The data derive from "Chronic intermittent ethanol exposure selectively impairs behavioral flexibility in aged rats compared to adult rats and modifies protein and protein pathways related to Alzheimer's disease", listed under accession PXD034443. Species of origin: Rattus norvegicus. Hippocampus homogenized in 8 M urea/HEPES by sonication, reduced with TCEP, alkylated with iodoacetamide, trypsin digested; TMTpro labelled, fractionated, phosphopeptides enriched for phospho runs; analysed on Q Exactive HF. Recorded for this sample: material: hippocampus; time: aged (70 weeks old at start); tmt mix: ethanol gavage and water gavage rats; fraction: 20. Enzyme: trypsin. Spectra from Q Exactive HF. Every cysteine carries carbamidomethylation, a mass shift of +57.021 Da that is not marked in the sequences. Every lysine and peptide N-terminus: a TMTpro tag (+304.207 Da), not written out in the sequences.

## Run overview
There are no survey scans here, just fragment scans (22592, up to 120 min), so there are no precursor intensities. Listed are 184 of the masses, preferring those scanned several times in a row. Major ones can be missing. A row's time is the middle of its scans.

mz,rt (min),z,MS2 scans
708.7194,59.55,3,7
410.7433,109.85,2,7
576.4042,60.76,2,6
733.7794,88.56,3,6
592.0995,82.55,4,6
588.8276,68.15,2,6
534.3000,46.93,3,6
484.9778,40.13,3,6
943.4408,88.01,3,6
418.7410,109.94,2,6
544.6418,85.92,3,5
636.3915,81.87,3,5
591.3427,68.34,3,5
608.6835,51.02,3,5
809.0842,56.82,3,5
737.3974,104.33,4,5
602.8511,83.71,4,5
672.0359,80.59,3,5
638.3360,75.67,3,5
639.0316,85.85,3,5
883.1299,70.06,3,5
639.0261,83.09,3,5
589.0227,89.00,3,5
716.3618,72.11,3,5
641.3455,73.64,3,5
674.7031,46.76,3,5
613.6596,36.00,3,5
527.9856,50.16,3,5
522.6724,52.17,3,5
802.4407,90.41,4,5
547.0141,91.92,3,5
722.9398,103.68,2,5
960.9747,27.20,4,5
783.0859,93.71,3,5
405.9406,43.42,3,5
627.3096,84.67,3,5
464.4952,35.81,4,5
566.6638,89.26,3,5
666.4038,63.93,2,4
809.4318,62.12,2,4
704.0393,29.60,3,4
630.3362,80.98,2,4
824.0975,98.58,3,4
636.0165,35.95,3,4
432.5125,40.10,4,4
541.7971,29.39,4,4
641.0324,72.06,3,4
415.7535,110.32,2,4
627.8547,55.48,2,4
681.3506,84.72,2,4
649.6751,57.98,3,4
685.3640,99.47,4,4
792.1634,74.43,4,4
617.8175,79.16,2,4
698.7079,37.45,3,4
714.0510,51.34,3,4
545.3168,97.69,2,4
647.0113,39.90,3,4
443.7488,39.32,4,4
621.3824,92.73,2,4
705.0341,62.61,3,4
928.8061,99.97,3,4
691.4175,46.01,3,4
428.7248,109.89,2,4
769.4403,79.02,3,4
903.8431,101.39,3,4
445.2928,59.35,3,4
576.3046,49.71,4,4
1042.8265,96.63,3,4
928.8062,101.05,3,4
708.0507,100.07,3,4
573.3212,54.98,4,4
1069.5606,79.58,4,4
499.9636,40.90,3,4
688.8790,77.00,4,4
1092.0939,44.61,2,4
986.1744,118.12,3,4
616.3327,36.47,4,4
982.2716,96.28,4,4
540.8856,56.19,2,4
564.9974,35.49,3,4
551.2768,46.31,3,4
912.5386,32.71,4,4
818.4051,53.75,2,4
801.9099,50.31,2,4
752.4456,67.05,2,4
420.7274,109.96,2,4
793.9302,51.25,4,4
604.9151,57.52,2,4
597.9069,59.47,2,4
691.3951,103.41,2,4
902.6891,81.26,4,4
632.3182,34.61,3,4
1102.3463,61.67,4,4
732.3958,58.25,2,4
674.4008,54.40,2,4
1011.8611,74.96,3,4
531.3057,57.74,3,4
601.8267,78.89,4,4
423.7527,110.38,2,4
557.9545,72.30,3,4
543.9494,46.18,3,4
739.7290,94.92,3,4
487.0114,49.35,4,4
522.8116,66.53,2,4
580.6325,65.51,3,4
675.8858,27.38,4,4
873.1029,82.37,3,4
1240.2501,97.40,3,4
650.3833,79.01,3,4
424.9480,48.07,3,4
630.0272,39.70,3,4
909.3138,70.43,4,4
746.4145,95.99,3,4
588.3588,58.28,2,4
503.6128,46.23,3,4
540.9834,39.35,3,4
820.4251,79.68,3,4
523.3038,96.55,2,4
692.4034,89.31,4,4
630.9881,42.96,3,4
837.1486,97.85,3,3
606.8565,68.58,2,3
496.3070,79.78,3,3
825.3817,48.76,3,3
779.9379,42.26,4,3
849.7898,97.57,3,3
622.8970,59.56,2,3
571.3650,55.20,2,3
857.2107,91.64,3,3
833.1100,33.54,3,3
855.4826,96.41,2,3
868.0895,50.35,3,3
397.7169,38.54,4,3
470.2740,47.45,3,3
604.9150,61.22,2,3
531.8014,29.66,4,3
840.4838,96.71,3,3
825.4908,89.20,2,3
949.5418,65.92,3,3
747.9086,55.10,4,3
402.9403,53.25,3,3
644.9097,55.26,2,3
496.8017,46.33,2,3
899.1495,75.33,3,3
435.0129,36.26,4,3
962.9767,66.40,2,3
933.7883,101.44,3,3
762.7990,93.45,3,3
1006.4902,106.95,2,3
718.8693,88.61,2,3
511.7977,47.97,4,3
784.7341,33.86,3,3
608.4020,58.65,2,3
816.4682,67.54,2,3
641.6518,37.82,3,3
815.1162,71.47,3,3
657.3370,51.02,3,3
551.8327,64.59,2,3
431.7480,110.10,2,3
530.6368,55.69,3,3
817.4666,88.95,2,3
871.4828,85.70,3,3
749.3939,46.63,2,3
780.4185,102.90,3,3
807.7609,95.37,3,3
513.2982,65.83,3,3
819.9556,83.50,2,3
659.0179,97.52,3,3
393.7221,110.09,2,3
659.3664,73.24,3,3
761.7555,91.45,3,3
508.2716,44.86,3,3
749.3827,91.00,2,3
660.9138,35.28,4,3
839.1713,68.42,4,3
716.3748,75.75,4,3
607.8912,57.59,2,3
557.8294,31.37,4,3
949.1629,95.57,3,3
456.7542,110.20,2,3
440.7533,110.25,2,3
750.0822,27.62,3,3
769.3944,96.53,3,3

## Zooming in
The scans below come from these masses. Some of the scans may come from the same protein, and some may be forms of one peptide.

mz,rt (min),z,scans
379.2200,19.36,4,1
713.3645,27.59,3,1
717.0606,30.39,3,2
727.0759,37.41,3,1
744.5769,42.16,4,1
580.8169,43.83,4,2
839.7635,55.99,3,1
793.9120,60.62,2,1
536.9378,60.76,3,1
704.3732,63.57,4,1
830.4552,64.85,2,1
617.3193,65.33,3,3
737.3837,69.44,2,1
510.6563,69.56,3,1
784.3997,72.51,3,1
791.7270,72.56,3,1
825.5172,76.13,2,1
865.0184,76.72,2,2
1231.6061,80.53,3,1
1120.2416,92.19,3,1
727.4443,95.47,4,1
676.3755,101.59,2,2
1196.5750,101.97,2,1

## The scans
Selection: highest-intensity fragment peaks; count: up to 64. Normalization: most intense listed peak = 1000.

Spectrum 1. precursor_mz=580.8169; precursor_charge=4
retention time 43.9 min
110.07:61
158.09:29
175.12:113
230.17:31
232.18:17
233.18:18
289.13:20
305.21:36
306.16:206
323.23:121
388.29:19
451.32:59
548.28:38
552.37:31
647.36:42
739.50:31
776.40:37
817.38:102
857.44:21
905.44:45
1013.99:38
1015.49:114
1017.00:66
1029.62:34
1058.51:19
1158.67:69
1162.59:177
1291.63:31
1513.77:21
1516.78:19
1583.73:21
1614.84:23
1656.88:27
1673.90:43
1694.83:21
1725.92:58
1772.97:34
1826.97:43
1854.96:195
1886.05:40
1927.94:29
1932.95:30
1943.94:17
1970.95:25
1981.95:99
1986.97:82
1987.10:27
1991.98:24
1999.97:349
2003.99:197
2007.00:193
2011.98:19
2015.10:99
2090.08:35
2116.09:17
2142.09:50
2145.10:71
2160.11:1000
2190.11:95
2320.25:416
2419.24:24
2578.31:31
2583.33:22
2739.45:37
Peptide: KYEETREEVLEMR (secure, 99%)
From: Transforming, acidic coiled-coil containing protein 1 (Tacc1, A0ABK0LGK2)
Explained peaks: y1 (175.12), y2 (306.16), y4 (548.28), y5 (647.36), y6 (776.40), y7 (905.44), y9 (1162.59), y10 (1291.63), y12 (1583.73), b3 (1029.62), b4 (1158.67), b8 (1673.90), b9 (1772.97), b10 (1886.05), b11 (2015.10), y1-NH3 (158.09), y2-NH3 (289.13), b8-NH3 (1656.88), a11 (1987.10), p (2320.25), whole tag (305.21)

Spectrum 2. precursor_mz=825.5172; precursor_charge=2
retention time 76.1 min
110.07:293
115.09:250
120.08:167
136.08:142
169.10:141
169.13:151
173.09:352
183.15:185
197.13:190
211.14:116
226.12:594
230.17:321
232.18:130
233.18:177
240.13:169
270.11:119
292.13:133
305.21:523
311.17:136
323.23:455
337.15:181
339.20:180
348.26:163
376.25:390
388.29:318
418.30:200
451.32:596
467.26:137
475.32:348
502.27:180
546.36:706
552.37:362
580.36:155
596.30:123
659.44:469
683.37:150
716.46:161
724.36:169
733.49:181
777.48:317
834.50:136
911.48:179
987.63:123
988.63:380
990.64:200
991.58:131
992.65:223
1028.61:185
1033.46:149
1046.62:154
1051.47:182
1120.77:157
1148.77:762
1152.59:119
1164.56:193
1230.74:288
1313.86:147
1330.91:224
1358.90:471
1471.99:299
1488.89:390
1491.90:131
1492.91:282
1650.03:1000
Peptide: AVALGKPILC (secure, 99%)
From: 5-hydroxymethyl-dUMP N-hydrolase (Dnph1, O35820)
Explained peaks: y2 (292.13), y4 (502.27), b1 (376.25), b2 (475.32), b3 (546.36), b4 (659.44), b5 (716.46), b6 (1148.77), b8 (1358.90), b9 (1471.99), a1 (348.26), a6 (1120.77), a8 (1330.91), p (1650.03), whole tag (305.21)

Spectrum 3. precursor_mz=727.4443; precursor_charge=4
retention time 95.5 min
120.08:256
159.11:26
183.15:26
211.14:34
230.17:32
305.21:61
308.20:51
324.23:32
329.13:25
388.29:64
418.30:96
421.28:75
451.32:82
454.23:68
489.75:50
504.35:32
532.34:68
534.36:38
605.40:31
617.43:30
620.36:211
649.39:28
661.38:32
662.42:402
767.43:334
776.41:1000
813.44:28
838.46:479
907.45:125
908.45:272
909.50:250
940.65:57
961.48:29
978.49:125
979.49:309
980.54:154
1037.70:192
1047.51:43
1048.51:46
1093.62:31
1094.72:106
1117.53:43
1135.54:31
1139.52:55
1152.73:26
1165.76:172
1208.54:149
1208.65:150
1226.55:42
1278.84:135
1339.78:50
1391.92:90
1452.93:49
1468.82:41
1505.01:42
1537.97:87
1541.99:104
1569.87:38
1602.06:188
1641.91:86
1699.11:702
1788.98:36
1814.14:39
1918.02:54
Peptide: LSDFAAALDPPLLIAKPNK (secure, 99%)
From: Sodium channel protein type 2 subunit alpha (Scn2a, P04775) (or a close relative)
Explained peaks: y1 (451.32), y3 (662.42), y4 (1094.72), y5 (1165.76), y6 (1278.84), y7 (1391.92), y8 (1505.01), y9 (1602.06), y10 (1699.11), y11 (1814.14), b1 (418.30), b3 (620.36), b4 (767.43), b5 (838.46), b6 (909.50), b7 (980.54), b8 (1093.62), b9 (1208.65), internal-PL-CO (183.15), internal-PL (211.14), internal-PPL (308.20), internal-PLL (324.23), internal-PPLL (421.28), internal-AK (504.35), internal-PPLLI (534.36), internal-PPLLIA (605.40), internal-IAK (617.43), internal-PLLIAK (940.65), imm(F) (120.08), whole tag (305.21)

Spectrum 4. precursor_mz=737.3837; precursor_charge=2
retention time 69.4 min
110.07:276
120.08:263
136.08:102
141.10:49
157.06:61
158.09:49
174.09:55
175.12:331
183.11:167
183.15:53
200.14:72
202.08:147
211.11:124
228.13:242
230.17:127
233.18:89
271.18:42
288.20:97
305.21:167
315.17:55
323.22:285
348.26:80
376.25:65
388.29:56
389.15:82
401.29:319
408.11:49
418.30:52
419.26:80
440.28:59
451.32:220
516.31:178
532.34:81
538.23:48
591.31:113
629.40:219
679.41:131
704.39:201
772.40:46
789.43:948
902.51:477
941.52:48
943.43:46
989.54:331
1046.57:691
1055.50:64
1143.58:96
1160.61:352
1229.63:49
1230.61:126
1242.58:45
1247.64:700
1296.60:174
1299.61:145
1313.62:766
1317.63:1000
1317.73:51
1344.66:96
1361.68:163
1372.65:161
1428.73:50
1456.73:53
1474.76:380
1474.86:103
Peptide: NLFFNMNNR (probable, 90%)
From: Sorting nexin 10 (Snx10, A0A8I6APC8)
Explained peaks: y1 (175.12), y8 (1055.50), b1 (419.26), b2 (532.34), b3 (679.41), y1-NH3 (158.09), imm(F) (120.08), whole tag (305.21)

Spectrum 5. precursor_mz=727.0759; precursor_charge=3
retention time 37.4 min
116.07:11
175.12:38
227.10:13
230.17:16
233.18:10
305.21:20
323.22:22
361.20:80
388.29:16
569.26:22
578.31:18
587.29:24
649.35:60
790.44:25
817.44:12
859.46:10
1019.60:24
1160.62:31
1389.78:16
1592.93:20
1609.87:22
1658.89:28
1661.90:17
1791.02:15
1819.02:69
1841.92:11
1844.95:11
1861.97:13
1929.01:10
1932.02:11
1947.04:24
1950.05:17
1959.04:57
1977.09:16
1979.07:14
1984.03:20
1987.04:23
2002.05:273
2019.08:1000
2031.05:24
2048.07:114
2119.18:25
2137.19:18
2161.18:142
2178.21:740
Peptide: AREELQEKPEWR (probable, 90%)
From: Similar to 3110080A02Rik protein (Predicted) (Ttpal, A6JX39)
Explained peaks: y1 (175.12), y2 (361.20), y4 (587.29), y5 (1019.60), y8 (1389.78), b4 (790.44), b7 (1160.62), b8 (1592.93), b10 (1819.02), a10 (1791.02), whole tag (305.21)

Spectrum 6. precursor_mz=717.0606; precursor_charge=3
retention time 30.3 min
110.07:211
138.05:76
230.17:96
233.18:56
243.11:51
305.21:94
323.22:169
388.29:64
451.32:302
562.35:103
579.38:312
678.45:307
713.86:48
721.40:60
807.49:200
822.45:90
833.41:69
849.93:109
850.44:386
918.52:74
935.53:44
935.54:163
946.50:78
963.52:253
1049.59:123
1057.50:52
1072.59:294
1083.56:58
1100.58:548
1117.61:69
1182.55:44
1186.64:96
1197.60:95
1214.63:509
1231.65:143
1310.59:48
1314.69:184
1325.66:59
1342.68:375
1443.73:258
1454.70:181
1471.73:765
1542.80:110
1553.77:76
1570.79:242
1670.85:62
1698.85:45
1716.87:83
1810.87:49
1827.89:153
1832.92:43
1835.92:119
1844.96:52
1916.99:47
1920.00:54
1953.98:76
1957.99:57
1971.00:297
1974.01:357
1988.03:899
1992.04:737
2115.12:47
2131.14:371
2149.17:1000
Peptide: RMEELHNQEVQK (secure, 99%)
From: Non-POU domain-containing octamer-binding protein (Nono, Q5FVM4)
Explained peaks: y1 (451.32), y2 (579.38), y3 (678.45), y4 (807.49), y6 (1049.59), y7 (1186.64), b3 (721.40), b4 (850.44), b5 (963.52), b6 (1100.58), b7 (1214.63), b8 (1342.68), b9 (1471.73), b10 (1570.79), b11 (1698.85), b11++ (849.93), y2-NH3 (562.35), y5-NH3 (918.52), y11-H2O (1670.85), b4-NH3 (833.41), b5-NH3 (946.50), b6-NH3 (1083.56), b7-NH3 (1197.60), b8-NH3 (1325.66), b9-NH3 (1454.70), b10-NH3 (1553.77), a4 (822.45), a5 (935.53), a6 (1072.59), a8 (1314.69), a9 (1443.73), a10 (1542.80), p (2149.17), internal-NQ (243.11), imm(H) (110.07), whole tag (305.21)

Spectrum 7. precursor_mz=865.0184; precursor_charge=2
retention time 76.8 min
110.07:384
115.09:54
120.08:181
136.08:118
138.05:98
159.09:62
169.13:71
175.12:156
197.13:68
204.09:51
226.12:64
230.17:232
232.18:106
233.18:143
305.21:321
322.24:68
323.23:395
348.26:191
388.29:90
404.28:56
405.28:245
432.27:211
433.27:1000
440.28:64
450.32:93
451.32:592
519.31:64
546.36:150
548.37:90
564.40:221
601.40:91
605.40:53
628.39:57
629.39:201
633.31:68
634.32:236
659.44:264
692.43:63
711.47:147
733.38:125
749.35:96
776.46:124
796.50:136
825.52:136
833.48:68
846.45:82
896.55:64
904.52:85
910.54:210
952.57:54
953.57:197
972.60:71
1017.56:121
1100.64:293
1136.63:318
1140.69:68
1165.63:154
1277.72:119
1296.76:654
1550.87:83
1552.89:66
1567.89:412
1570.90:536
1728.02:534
Peptide: QPVFGANFIK (secure, 99%)
From: WW domain-binding protein 2 (Wbp2, Q8R478)
Explained peaks: y1 (451.32), y2 (564.40), y3 (711.47), y4 (825.52), y5 (896.55), y6 (953.57), y7 (1100.64), y9 (1296.76), b1 (433.27), b3 (629.39), b4 (776.46), b5 (833.48), b6 (904.52), b8 (1165.63), a1 (405.28), a3 (601.40), imm(F) (120.08), whole tag (305.21)

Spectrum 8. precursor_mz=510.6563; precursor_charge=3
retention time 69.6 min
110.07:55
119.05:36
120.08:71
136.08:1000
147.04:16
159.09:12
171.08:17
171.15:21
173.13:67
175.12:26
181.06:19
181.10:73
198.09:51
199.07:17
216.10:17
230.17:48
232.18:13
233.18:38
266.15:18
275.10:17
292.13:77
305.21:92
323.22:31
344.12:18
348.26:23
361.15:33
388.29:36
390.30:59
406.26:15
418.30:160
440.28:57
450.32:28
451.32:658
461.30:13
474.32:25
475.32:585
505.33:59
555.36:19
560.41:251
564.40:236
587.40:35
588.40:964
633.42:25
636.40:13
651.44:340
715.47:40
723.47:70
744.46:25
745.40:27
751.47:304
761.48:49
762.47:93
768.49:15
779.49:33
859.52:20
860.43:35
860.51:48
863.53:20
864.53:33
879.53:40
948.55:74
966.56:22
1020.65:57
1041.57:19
Peptide: IGIYQSLK (secure, 99%)
From: Solute carrier family 25 member 14 (Slc25a14, A0A8I6A296)
Explained peaks: y1 (451.32), y2 (564.40), y3 (651.44), y4 (779.49), b1 (418.30), b2 (475.32), b3 (588.40), b4 (751.47), b5 (879.53), b6 (966.56), y3-H2O (633.42), y4-H2O (761.48), y4-NH3 (762.47), b6-H2O (948.55), a1 (390.30), a3 (560.41), a4 (723.47), internal-QS-H2O (198.09), internal-QS (216.10), internal-YQ (292.13), imm(Y) (136.08), whole tag (305.21)

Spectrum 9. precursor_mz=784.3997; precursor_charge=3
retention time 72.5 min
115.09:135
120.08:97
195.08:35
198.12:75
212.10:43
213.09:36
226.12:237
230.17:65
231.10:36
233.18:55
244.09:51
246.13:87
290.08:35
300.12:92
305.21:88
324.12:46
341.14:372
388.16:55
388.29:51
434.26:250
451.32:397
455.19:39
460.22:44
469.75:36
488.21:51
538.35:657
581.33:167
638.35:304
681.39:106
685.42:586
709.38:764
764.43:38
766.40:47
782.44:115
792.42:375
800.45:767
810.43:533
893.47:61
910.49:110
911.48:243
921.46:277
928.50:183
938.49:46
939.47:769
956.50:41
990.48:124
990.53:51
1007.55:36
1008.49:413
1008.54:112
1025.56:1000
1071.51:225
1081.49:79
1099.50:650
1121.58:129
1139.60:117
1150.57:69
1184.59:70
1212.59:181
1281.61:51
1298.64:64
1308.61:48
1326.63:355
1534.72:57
Peptide: EFGATECINPQDFSK (secure, 99%)
From: Alcohol dehydrogenase class-3 (Adh5, P12711)
Explained peaks: y1 (451.32), y2 (538.35), y3 (685.42), y4 (800.45), y5 (928.50), y6 (1025.56), y7 (1139.60), b1 (434.26), b2 (581.33), b3 (638.35), b4 (709.38), b5 (810.43), b6 (939.47), b7 (1099.50), b8 (1212.59), b9 (1326.63), y4-H2O (782.44), y5-H2O (910.49), y5-NH3 (911.48), y6-H2O (1007.55), y6-NH3 (1008.54), b5-H2O (792.42), b6-H2O (921.46), b7-H2O (1081.49), b9-H2O (1308.61), b11-NH3 (1534.72), a4 (681.39), a7 (1071.51), a8 (1184.59), a9 (1298.64), internal-PQ-CO (198.12), internal-NP (212.10), internal-TE-H2O (213.09), internal-PQ (226.12), internal-TE (231.10), internal-QD (244.09), internal-EC (290.08), internal-PQD (341.14), internal-CIN (388.16), internal-NPQD (455.19), internal-PQDF (488.21), imm(F) (120.08), whole tag (305.21)

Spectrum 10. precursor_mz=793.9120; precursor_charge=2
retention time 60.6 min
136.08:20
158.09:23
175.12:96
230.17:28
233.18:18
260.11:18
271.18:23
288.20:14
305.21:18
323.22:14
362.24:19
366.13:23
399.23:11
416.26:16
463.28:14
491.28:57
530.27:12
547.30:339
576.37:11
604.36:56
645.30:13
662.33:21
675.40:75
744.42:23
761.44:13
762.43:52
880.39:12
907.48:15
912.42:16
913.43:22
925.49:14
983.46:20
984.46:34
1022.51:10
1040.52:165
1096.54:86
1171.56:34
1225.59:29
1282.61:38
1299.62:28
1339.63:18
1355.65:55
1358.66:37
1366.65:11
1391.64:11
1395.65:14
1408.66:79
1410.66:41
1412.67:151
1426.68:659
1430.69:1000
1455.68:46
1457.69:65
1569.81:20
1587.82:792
Peptide: GELASYDMQLR (secure, 99%)
From: Isocitrate dehydrogenase [NAD] subunit beta, mitochondrial (Idh3B, Q68FX0)
Explained peaks: y1 (175.12), y2 (288.20), y3 (416.26), y4 (547.30), y5 (662.33), y7 (912.42), y8 (983.46), y9 (1096.54), y10 (1225.59), b1 (362.24), b2 (491.28), b3 (604.36), b4 (675.40), b5 (762.43), b6 (925.49), b7 (1040.52), b8 (1171.56), b9 (1299.62), y1-NH3 (158.09), y2-NH3 (271.18), y3-NH3 (399.23), y4-NH3 (530.27), y5-NH3 (645.30), b5-H2O (744.42), b6-H2O (907.48), b7-H2O (1022.51), a2 (463.28), a3 (576.37), internal-SYD (366.13), imm(Y) (136.08), whole tag (305.21)

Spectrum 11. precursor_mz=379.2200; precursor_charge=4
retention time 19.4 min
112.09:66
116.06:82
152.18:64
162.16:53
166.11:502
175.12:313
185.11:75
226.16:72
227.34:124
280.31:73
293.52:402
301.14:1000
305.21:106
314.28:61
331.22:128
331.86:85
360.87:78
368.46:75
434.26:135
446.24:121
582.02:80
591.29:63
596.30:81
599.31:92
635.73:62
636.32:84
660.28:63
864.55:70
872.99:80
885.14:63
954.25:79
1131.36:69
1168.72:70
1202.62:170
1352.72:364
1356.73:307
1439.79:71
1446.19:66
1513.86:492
Peptide: ESDKDRR (secure, 99%)
From: Protein kinase C beta type (Prkcb, P68403)
Explained peaks: y1 (175.12), y2 (331.22), y2++ (166.11), y4+++ (293.52), y5+++ (331.86), y6+++ (360.87), b1 (434.26), b3 (636.32), p (1513.86), imm(R-NH3) (112.09), whole tag (305.21)

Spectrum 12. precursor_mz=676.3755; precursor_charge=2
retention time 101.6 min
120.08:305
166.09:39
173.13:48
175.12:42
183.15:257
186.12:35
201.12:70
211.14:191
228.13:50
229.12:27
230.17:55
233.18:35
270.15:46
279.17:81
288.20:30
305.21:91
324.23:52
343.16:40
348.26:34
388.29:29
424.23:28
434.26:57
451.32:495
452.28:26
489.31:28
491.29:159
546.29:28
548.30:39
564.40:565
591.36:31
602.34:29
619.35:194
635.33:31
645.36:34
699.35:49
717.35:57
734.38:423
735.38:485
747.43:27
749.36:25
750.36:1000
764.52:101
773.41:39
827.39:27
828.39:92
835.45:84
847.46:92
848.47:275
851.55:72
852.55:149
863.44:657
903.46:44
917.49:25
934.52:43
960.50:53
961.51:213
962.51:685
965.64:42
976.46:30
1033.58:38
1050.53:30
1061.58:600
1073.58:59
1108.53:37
Peptide: ENSDIPILF (secure, 99%)
From: Lysophospholipase D GDPD1 (Gdpd1, Q0VGK4)
Explained peaks: y1 (166.09), y2 (279.17), y4 (489.31), b1 (434.26), b2 (548.30), b3 (635.33), b4 (750.36), b5 (863.44), b6 (960.50), b7 (1073.58), a5 (835.45), internal-IPI (324.23), imm(F) (120.08), whole tag (305.21)

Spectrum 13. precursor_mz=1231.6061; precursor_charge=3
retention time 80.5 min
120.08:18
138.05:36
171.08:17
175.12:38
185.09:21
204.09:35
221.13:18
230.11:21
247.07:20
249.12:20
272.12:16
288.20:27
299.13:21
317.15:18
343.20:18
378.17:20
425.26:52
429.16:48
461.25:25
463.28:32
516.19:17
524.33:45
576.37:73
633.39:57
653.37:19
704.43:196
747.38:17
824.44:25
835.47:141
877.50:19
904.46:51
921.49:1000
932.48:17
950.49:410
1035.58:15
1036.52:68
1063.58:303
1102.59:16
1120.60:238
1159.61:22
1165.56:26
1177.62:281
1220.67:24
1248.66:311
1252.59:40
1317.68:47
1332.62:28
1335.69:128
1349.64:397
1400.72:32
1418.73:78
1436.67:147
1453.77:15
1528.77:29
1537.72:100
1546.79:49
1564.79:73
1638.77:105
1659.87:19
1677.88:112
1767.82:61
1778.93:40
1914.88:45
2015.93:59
Peptide: GTLGAMDLGGASTQITFETTSPSEDPGNEVHLR (secure, 99%)
From: Ectonucleoside triphosphate diphosphohydrolase 2 (Entpd2, O35795)
Explained peaks: y1 (175.12), y2 (288.20), y3 (425.26), y4 (524.33), y5 (653.37), y7 (824.44), y8 (921.49), y8++ (461.25), y9 (1036.52), y10 (1165.56), y11 (1252.59), y12 (1349.64), y13 (1436.67), y14 (1537.72), y15 (1638.77), y16 (1767.82), y17 (1914.88), y18 (2015.93), b2 (463.28), b3 (576.37), b4 (633.39), b5 (704.43), b6 (835.47), b7 (950.49), b8 (1063.58), b9 (1120.60), b10 (1177.62), b11 (1248.66), b12 (1335.69), b14 (1564.79), b15 (1677.88), b16 (1778.93), y8-NH3 (904.46), y12-NH3 (1332.62), b7-H2O (932.48), b9-H2O (1102.59), b10-H2O (1159.61), b12-H2O (1317.68), b13-H2O (1418.73), b14-H2O (1546.79), b15-H2O (1659.87), a8 (1035.58), a11 (1220.67), internal-SP (185.09), internal-TF-CO (221.13), internal-TQ (230.11), internal-MD (247.07), internal-TF (249.12), internal-STQ-H2O (299.13), internal-STQ (317.15), internal-TQI (343.20), internal-TFE (378.17), internal-PSED (429.16), imm(F) (120.08)

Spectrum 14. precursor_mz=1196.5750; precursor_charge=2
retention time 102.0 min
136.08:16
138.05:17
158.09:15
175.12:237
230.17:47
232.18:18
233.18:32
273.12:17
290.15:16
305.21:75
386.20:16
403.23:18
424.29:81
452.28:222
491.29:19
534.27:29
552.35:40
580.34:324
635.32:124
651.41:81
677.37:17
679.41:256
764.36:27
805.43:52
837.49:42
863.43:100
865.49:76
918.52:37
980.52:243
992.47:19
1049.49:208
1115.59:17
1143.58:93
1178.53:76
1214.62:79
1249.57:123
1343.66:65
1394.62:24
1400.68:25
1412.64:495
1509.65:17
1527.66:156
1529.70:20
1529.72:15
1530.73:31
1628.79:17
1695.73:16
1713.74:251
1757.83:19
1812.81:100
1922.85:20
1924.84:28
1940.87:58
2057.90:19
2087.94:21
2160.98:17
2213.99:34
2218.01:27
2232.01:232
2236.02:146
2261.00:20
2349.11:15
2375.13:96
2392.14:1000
Peptide: FQVWDYAEGEVETMLDR (secure, 99%)
From: 5-hydroxymethyl-dUMP N-hydrolase (Dnph1, O35820)
Explained peaks: y1 (175.12), y2 (290.15), y3 (403.23), y4 (534.27), y5 (635.32), y6 (764.36), y7 (863.43), y8 (992.47), y9 (1049.49), y10 (1178.53), y11 (1249.57), y12 (1412.64), y13 (1527.66), y14 (1713.74), y15 (1812.81), y16 (1940.87), b1 (452.28), b2 (580.34), b3 (679.41), b4 (865.49), b5 (980.52), b6 (1143.58), b7 (1214.62), b8 (1343.66), b9 (1400.68), b10 (1529.72), b11 (1628.79), b12 (1757.83), y1-NH3 (158.09), y2-NH3 (273.12), y3-NH3 (386.20), y12-H2O (1394.62), y13-H2O (1509.65), y14-H2O (1695.73), y16-H2O (1922.85), a1 (424.29), a2 (552.35), a3 (651.41), a4 (837.49), a6 (1115.59), p (2392.14), imm(Y) (136.08), whole tag (305.21)

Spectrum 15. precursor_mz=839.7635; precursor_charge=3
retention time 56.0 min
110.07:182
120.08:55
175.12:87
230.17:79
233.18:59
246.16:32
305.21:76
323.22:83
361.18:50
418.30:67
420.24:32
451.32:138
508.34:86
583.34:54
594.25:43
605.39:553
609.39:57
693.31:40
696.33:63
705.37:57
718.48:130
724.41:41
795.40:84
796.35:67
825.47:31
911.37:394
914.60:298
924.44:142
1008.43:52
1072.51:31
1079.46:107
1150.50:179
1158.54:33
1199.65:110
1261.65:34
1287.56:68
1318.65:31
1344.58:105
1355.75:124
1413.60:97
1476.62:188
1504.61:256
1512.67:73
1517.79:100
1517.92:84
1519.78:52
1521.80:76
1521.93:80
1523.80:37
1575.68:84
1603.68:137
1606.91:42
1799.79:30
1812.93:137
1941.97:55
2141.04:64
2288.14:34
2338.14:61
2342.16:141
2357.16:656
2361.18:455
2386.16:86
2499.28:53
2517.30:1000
Peptide: DCTDDPAAHGCVPVLPGK (secure, 99%)
From: Transforming, acidic coiled-coil containing protein 1 (Tacc1, A0ABK0LGK2)
Explained peaks: y1 (451.32), y2 (508.34), y3 (605.39), y4 (718.48), y6 (914.60), y13 (1606.91), b1 (420.24), b4 (796.35), b5 (911.37), b6 (1008.43), b7 (1079.46), b8 (1150.50), b9 (1287.56), b10 (1344.58), b11 (1504.61), b12 (1603.68), b14 (1799.79), a11 (1476.62), a12 (1575.68), internal-PAAHGC (594.25), imm(H) (110.07), whole tag (305.21)

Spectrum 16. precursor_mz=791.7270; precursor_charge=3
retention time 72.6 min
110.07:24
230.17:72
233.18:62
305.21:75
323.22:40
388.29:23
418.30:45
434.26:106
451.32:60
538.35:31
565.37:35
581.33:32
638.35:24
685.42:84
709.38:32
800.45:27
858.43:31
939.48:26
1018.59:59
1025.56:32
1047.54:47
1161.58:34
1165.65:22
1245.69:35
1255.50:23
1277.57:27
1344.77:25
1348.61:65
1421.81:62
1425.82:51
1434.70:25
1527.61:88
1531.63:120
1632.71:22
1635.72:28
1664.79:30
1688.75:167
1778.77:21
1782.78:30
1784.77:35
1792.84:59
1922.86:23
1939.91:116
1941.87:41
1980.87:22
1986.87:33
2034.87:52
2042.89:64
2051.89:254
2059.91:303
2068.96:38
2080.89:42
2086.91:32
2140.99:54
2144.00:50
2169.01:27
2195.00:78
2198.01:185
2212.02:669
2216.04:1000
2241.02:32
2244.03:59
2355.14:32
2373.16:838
Peptide: unknown

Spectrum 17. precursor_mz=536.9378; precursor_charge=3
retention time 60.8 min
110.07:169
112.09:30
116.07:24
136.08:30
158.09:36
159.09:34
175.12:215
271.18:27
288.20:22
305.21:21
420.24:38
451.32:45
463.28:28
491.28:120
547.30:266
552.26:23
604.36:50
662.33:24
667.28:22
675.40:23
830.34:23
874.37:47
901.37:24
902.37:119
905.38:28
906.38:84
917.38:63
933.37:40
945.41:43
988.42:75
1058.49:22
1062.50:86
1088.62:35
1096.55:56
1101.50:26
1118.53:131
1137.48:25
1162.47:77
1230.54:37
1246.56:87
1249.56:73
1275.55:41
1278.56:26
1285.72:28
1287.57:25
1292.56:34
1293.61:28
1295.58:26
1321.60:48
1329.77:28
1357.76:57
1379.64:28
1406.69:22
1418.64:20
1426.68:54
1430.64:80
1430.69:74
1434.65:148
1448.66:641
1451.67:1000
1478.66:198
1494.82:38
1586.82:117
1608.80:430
Peptide: no confident match

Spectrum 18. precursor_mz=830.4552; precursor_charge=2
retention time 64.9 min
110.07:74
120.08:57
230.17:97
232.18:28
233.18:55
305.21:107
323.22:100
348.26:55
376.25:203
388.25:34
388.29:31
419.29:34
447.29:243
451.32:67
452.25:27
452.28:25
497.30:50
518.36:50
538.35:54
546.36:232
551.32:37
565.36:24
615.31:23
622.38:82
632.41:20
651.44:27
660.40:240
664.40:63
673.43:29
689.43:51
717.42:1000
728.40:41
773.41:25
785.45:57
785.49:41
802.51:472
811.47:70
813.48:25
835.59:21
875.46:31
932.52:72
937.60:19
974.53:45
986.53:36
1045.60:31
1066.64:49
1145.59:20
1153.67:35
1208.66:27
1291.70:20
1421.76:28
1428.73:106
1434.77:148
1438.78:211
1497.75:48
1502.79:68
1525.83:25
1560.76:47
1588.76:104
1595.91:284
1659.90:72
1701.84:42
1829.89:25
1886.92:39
Peptide: M[+15.9949]YLFYGNK (probable, 90%)
From: AP-2 complex subunit alpha (Ap2a1, A0A8I6A4J2)
Explained peaks: y1 (451.32), y2 (565.36), y3 (622.38), y4 (785.45), y5 (932.52), y6 (1045.60), y7 (1208.66), b1 (452.25), b2 (615.31), b3 (728.40), b4 (875.46), b2-CH4SO (551.32), b3-CH4SO (664.40), b4-CH4SO (811.47), b5-CH4SO (974.53), b7-CH4SO (1145.59), p (1659.90), imm(F) (120.08), whole tag (305.21)

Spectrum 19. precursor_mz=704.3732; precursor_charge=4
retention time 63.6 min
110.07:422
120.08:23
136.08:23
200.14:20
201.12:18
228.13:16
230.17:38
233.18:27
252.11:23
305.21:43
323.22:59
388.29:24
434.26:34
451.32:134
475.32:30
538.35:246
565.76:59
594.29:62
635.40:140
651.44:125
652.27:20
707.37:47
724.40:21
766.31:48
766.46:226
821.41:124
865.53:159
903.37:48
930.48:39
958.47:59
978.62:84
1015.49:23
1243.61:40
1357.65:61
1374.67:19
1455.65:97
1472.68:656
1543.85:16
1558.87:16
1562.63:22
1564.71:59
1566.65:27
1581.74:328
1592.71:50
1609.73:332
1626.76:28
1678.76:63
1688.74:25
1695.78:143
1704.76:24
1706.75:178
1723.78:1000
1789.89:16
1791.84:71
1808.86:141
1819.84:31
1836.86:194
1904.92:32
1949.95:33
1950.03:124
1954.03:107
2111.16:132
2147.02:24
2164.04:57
Peptide: ECINHGDLNDHNILVDLSK (secure, 99%)
From: Hydroxylysine kinase (Hykk, A6J4N2)
Explained peaks: y1 (451.32), y2 (538.35), y3 (651.44), y4 (766.46), y5 (865.53), y6 (978.62), b1 (434.26), b2 (594.29), b3 (707.37), b4 (821.41), b5 (958.47), b6 (1015.49), b7++ (565.76), b8 (1243.61), b9 (1357.65), b10 (1472.68), b11 (1609.73), b12 (1723.78), b13 (1836.86), b14 (1949.95), b16 (2164.04), b10-NH3 (1455.65), b11-NH3 (1592.71), b12-NH3 (1706.75), b13-NH3 (1819.84), b16-NH3 (2147.02), a5 (930.48), a11 (1581.74), a12 (1695.78), a13 (1808.86), internal-IN-CO (200.14), internal-LS (201.12), internal-IN (228.13), internal-NH (252.11), imm(H) (110.07), whole tag (305.21)

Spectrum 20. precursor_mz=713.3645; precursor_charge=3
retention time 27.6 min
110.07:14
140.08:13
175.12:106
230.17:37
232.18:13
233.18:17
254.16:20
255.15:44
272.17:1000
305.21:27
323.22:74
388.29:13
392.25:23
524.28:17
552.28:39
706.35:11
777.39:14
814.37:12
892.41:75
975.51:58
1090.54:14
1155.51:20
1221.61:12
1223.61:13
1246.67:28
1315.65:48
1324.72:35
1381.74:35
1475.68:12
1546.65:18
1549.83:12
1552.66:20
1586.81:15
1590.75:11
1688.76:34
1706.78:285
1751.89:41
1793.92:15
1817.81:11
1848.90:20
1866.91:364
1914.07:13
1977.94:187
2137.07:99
Peptide: SCPGADKGPASDDPR (secure, 99%)
From: Protein kinase C beta type (Prkcb, P68403)
Explained peaks: y1 (175.12), y2 (272.17), y8 (814.37), y9 (1246.67), y13 (1586.81), b1 (392.25), b2 (552.28), b4 (706.35), b5 (777.39), b6 (892.41), b7 (1324.72), b8 (1381.74), b10 (1549.83), b12 (1751.89), b13 (1866.91), y2-H2O (254.16), y2-NH3 (255.15), b13-H2O (1848.90), a2 (524.28), whole tag (305.21)

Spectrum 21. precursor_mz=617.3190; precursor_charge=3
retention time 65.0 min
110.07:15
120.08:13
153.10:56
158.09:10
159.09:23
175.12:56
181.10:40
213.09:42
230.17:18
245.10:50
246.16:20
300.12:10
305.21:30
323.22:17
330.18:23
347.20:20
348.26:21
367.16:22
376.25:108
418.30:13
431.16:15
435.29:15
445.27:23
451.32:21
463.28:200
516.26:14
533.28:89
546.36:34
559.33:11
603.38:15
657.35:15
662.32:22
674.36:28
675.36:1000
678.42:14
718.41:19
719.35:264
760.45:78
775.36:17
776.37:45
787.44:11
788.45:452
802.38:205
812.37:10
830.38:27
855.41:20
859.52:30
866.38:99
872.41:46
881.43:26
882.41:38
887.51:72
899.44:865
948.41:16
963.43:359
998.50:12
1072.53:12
Peptide: ASPDLVPM[+15.9949]GEWTAR (secure, 99%)
From: AP-2 complex subunit alpha (Ap2a1, A0A8I6A4J2)
Explained peaks: y1 (175.12), y2 (246.16), y3 (347.20), y4 (533.28), y5 (662.32), y6 (719.35), y7 (866.38), y8 (963.43), b1 (376.25), b2 (463.28), b4 (675.36), b5 (788.45), b6 (887.51), y1-NH3 (158.09), y3-NH3 (330.18), y4-NH3 (516.26), y7-CH4SO (802.38), y8-CH4SO (899.44), y9-CH4SO (998.50), b2-H2O (445.27), b4-H2O (657.35), a1 (348.26), a2 (435.29), a5 (760.45), a6 (859.52), internal-PD (213.09), internal-PM[+15.9949] (245.10), internal-SPD (300.12), internal-PM[+15.9949]GE (431.16), imm(W) (159.09), whole tag (305.21)

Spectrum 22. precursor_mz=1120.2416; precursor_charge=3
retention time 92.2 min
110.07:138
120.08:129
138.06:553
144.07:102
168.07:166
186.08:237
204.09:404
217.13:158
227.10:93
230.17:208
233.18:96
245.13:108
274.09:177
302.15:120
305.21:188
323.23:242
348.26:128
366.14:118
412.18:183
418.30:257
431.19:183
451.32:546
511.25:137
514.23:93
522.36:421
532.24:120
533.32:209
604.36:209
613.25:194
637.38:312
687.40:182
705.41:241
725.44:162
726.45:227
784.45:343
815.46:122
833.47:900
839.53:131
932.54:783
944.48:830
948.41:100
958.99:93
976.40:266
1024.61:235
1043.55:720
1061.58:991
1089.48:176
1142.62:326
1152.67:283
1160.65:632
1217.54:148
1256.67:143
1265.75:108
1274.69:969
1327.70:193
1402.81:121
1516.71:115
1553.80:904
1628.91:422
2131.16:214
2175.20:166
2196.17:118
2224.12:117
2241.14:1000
Peptide: IDATQVEVNPFGETPEGQVVCFDAK (secure, 99%)
From: Succinate--CoA ligase [GDP-forming] subunit beta, mitochondrial (Suclg2, A0A8I6AHY6)
Explained peaks: y1 (451.32), y2 (522.36), y3 (637.38), y4 (784.45), y5 (944.48), y6 (1043.55), y7 (1142.62), y9 (1327.70), y11 (1553.80), b1 (418.30), b2 (533.32), b3 (604.36), b4 (705.41), b5 (833.47), b6 (932.54), b7 (1061.58), b8 (1160.65), b9 (1274.69), b4-H2O (687.40), b5-H2O (815.46), b9-H2O (1256.67), internal-PF-CO (217.13), internal-PE (227.10), internal-PF (245.13), internal-PFG (302.15), internal-PEGQ (412.18), internal-PFGE (431.19), internal-PEGQV (511.25), internal-PFGET (532.24), imm(F) (120.08), whole tag (305.21)

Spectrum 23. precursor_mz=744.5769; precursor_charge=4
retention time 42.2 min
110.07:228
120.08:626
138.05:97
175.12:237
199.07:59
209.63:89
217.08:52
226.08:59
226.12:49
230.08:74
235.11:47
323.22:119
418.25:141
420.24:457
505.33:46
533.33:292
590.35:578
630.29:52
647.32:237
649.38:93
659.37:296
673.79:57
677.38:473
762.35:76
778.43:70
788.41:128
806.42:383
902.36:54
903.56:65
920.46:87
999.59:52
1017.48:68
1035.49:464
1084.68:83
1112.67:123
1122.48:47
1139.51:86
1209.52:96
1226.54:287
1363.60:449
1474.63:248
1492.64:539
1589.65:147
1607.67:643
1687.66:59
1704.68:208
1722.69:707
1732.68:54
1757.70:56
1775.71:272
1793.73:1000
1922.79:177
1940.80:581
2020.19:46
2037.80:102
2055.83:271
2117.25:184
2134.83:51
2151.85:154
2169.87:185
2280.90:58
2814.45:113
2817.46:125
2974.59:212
Peptide: DIGSENDFADDEHSTFEDNDSRR (secure, 99%)
From: Sodium channel protein type 2 subunit alpha (Scn2a, P04775)
Explained peaks: y1 (175.12), y3 (418.25), y3++ (209.63), y5 (647.32), y6 (762.35), y9 (1139.51), y10 (1226.54), y11 (1363.60), y12 (1492.64), y13 (1607.67), y14 (1722.69), y15 (1793.73), y16 (1940.80), y17 (2055.83), y18 (2169.87), b1 (420.24), b2 (533.33), b3 (590.35), b4 (677.38), b5 (806.42), b6 (920.46), b7 (1035.49), y5-NH3 (630.29), y9-NH3 (1122.48), y10-NH3 (1209.52), y11-NH3++ (673.79), y12-H2O (1474.63), y13-H2O (1589.65), y14-H2O (1704.68), y15-H2O (1775.71), y16-H2O (1922.79), y17-H2O (2037.80), y18-H2O (2151.85), y19-H2O (2280.90), b4-H2O (659.37), b5-H2O (788.41), b7-H2O (1017.48), a2 (505.33), a4 (649.38), a5 (778.43), internal-SE-H2O (199.07), internal-SE (217.08), internal-ND (230.08), imm(H) (110.07), imm(F) (120.08)

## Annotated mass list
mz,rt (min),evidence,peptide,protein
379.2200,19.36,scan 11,ESDKDRR,Prkcb
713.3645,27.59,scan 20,SCPGADKGPASDDPR,Prkcb
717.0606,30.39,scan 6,RMEELHNQEVQK,Nono
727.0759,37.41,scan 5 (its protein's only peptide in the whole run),AREELQEKPEWR,Ttpal (rests on one peptide)
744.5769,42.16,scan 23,DIGSENDFADDEHSTFEDNDSRR,Scn2a
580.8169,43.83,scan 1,KYEETREEVLEMR,Tacc1
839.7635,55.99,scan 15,DCTDDPAAHGCVPVLPGK,Tacc1
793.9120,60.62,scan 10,GELASYDMQLR,Idh3B
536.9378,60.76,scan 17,not assigned,-
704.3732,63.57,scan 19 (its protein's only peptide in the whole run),ECINHGDLNDHNILVDLSK,Hykk (rests on one peptide)
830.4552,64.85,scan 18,M[+15.9949]YLFYGNK,Ap2a1
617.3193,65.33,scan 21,ASPDLVPM[+15.9949]GEWTAR,Ap2a1
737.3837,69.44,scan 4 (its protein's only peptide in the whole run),NLFFNMNNR,Snx10 (rests on one peptide)
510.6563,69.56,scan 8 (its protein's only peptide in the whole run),IGIYQSLK,Slc25a14 (rests on one peptide)
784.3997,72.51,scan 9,EFGATECINPQDFSK,Adh5
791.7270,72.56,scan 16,not assigned,-
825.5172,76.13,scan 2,AVALGKPILC,Dnph1
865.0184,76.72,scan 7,QPVFGANFIK,Wbp2
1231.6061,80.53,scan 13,GTLGAMDLGGASTQITFETTSPSEDPGNEVHLR,Entpd2
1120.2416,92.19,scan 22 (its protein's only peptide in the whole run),IDATQVEVNPFGETPEGQVVCFDAK,Suclg2 (rests on one peptide)
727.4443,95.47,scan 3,LSDFAAALDPPLLIAKPNK,Scn2a (or a close relative)
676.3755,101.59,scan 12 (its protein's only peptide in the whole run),ENSDIPILF,Gdpd1 (rests on one peptide)
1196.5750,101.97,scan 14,FQVWDYAEGEVETMLDR,Dnph1

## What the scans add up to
- Scans 1 and 15: 2 peptides of Transforming, acidic coiled-coil containing protein 1 (Tacc1, A0ABK0LGK2). These scans cover residues 180-197 and 615-627 of its 793 residues.
- Scans 2 and 14: 2 peptides of 5-hydroxymethyl-dUMP N-hydrolase (Dnph1, O35820). These scans cover residues 97-106 and 129-145 of its 163 residues.
- Scans 3 and 23: 2 peptides of Sodium channel protein type 2 subunit alpha (Scn2a, P04775). These scans cover residues 586-608 and 1818-1836 of its 2005 residues. 1 of the peptides could also come from a close relative.
- Scans 11 and 20: 2 peptides of Protein kinase C beta type (Prkcb, P68403). These scans cover residues 85-99 and 233-239 of its 671 residues.
- Scans 18 and 21: 2 peptides of AP-2 complex subunit alpha (Ap2a1, A0A8I6A4J2). These scans cover residues 213-226 and 811-818 of its 1017 residues.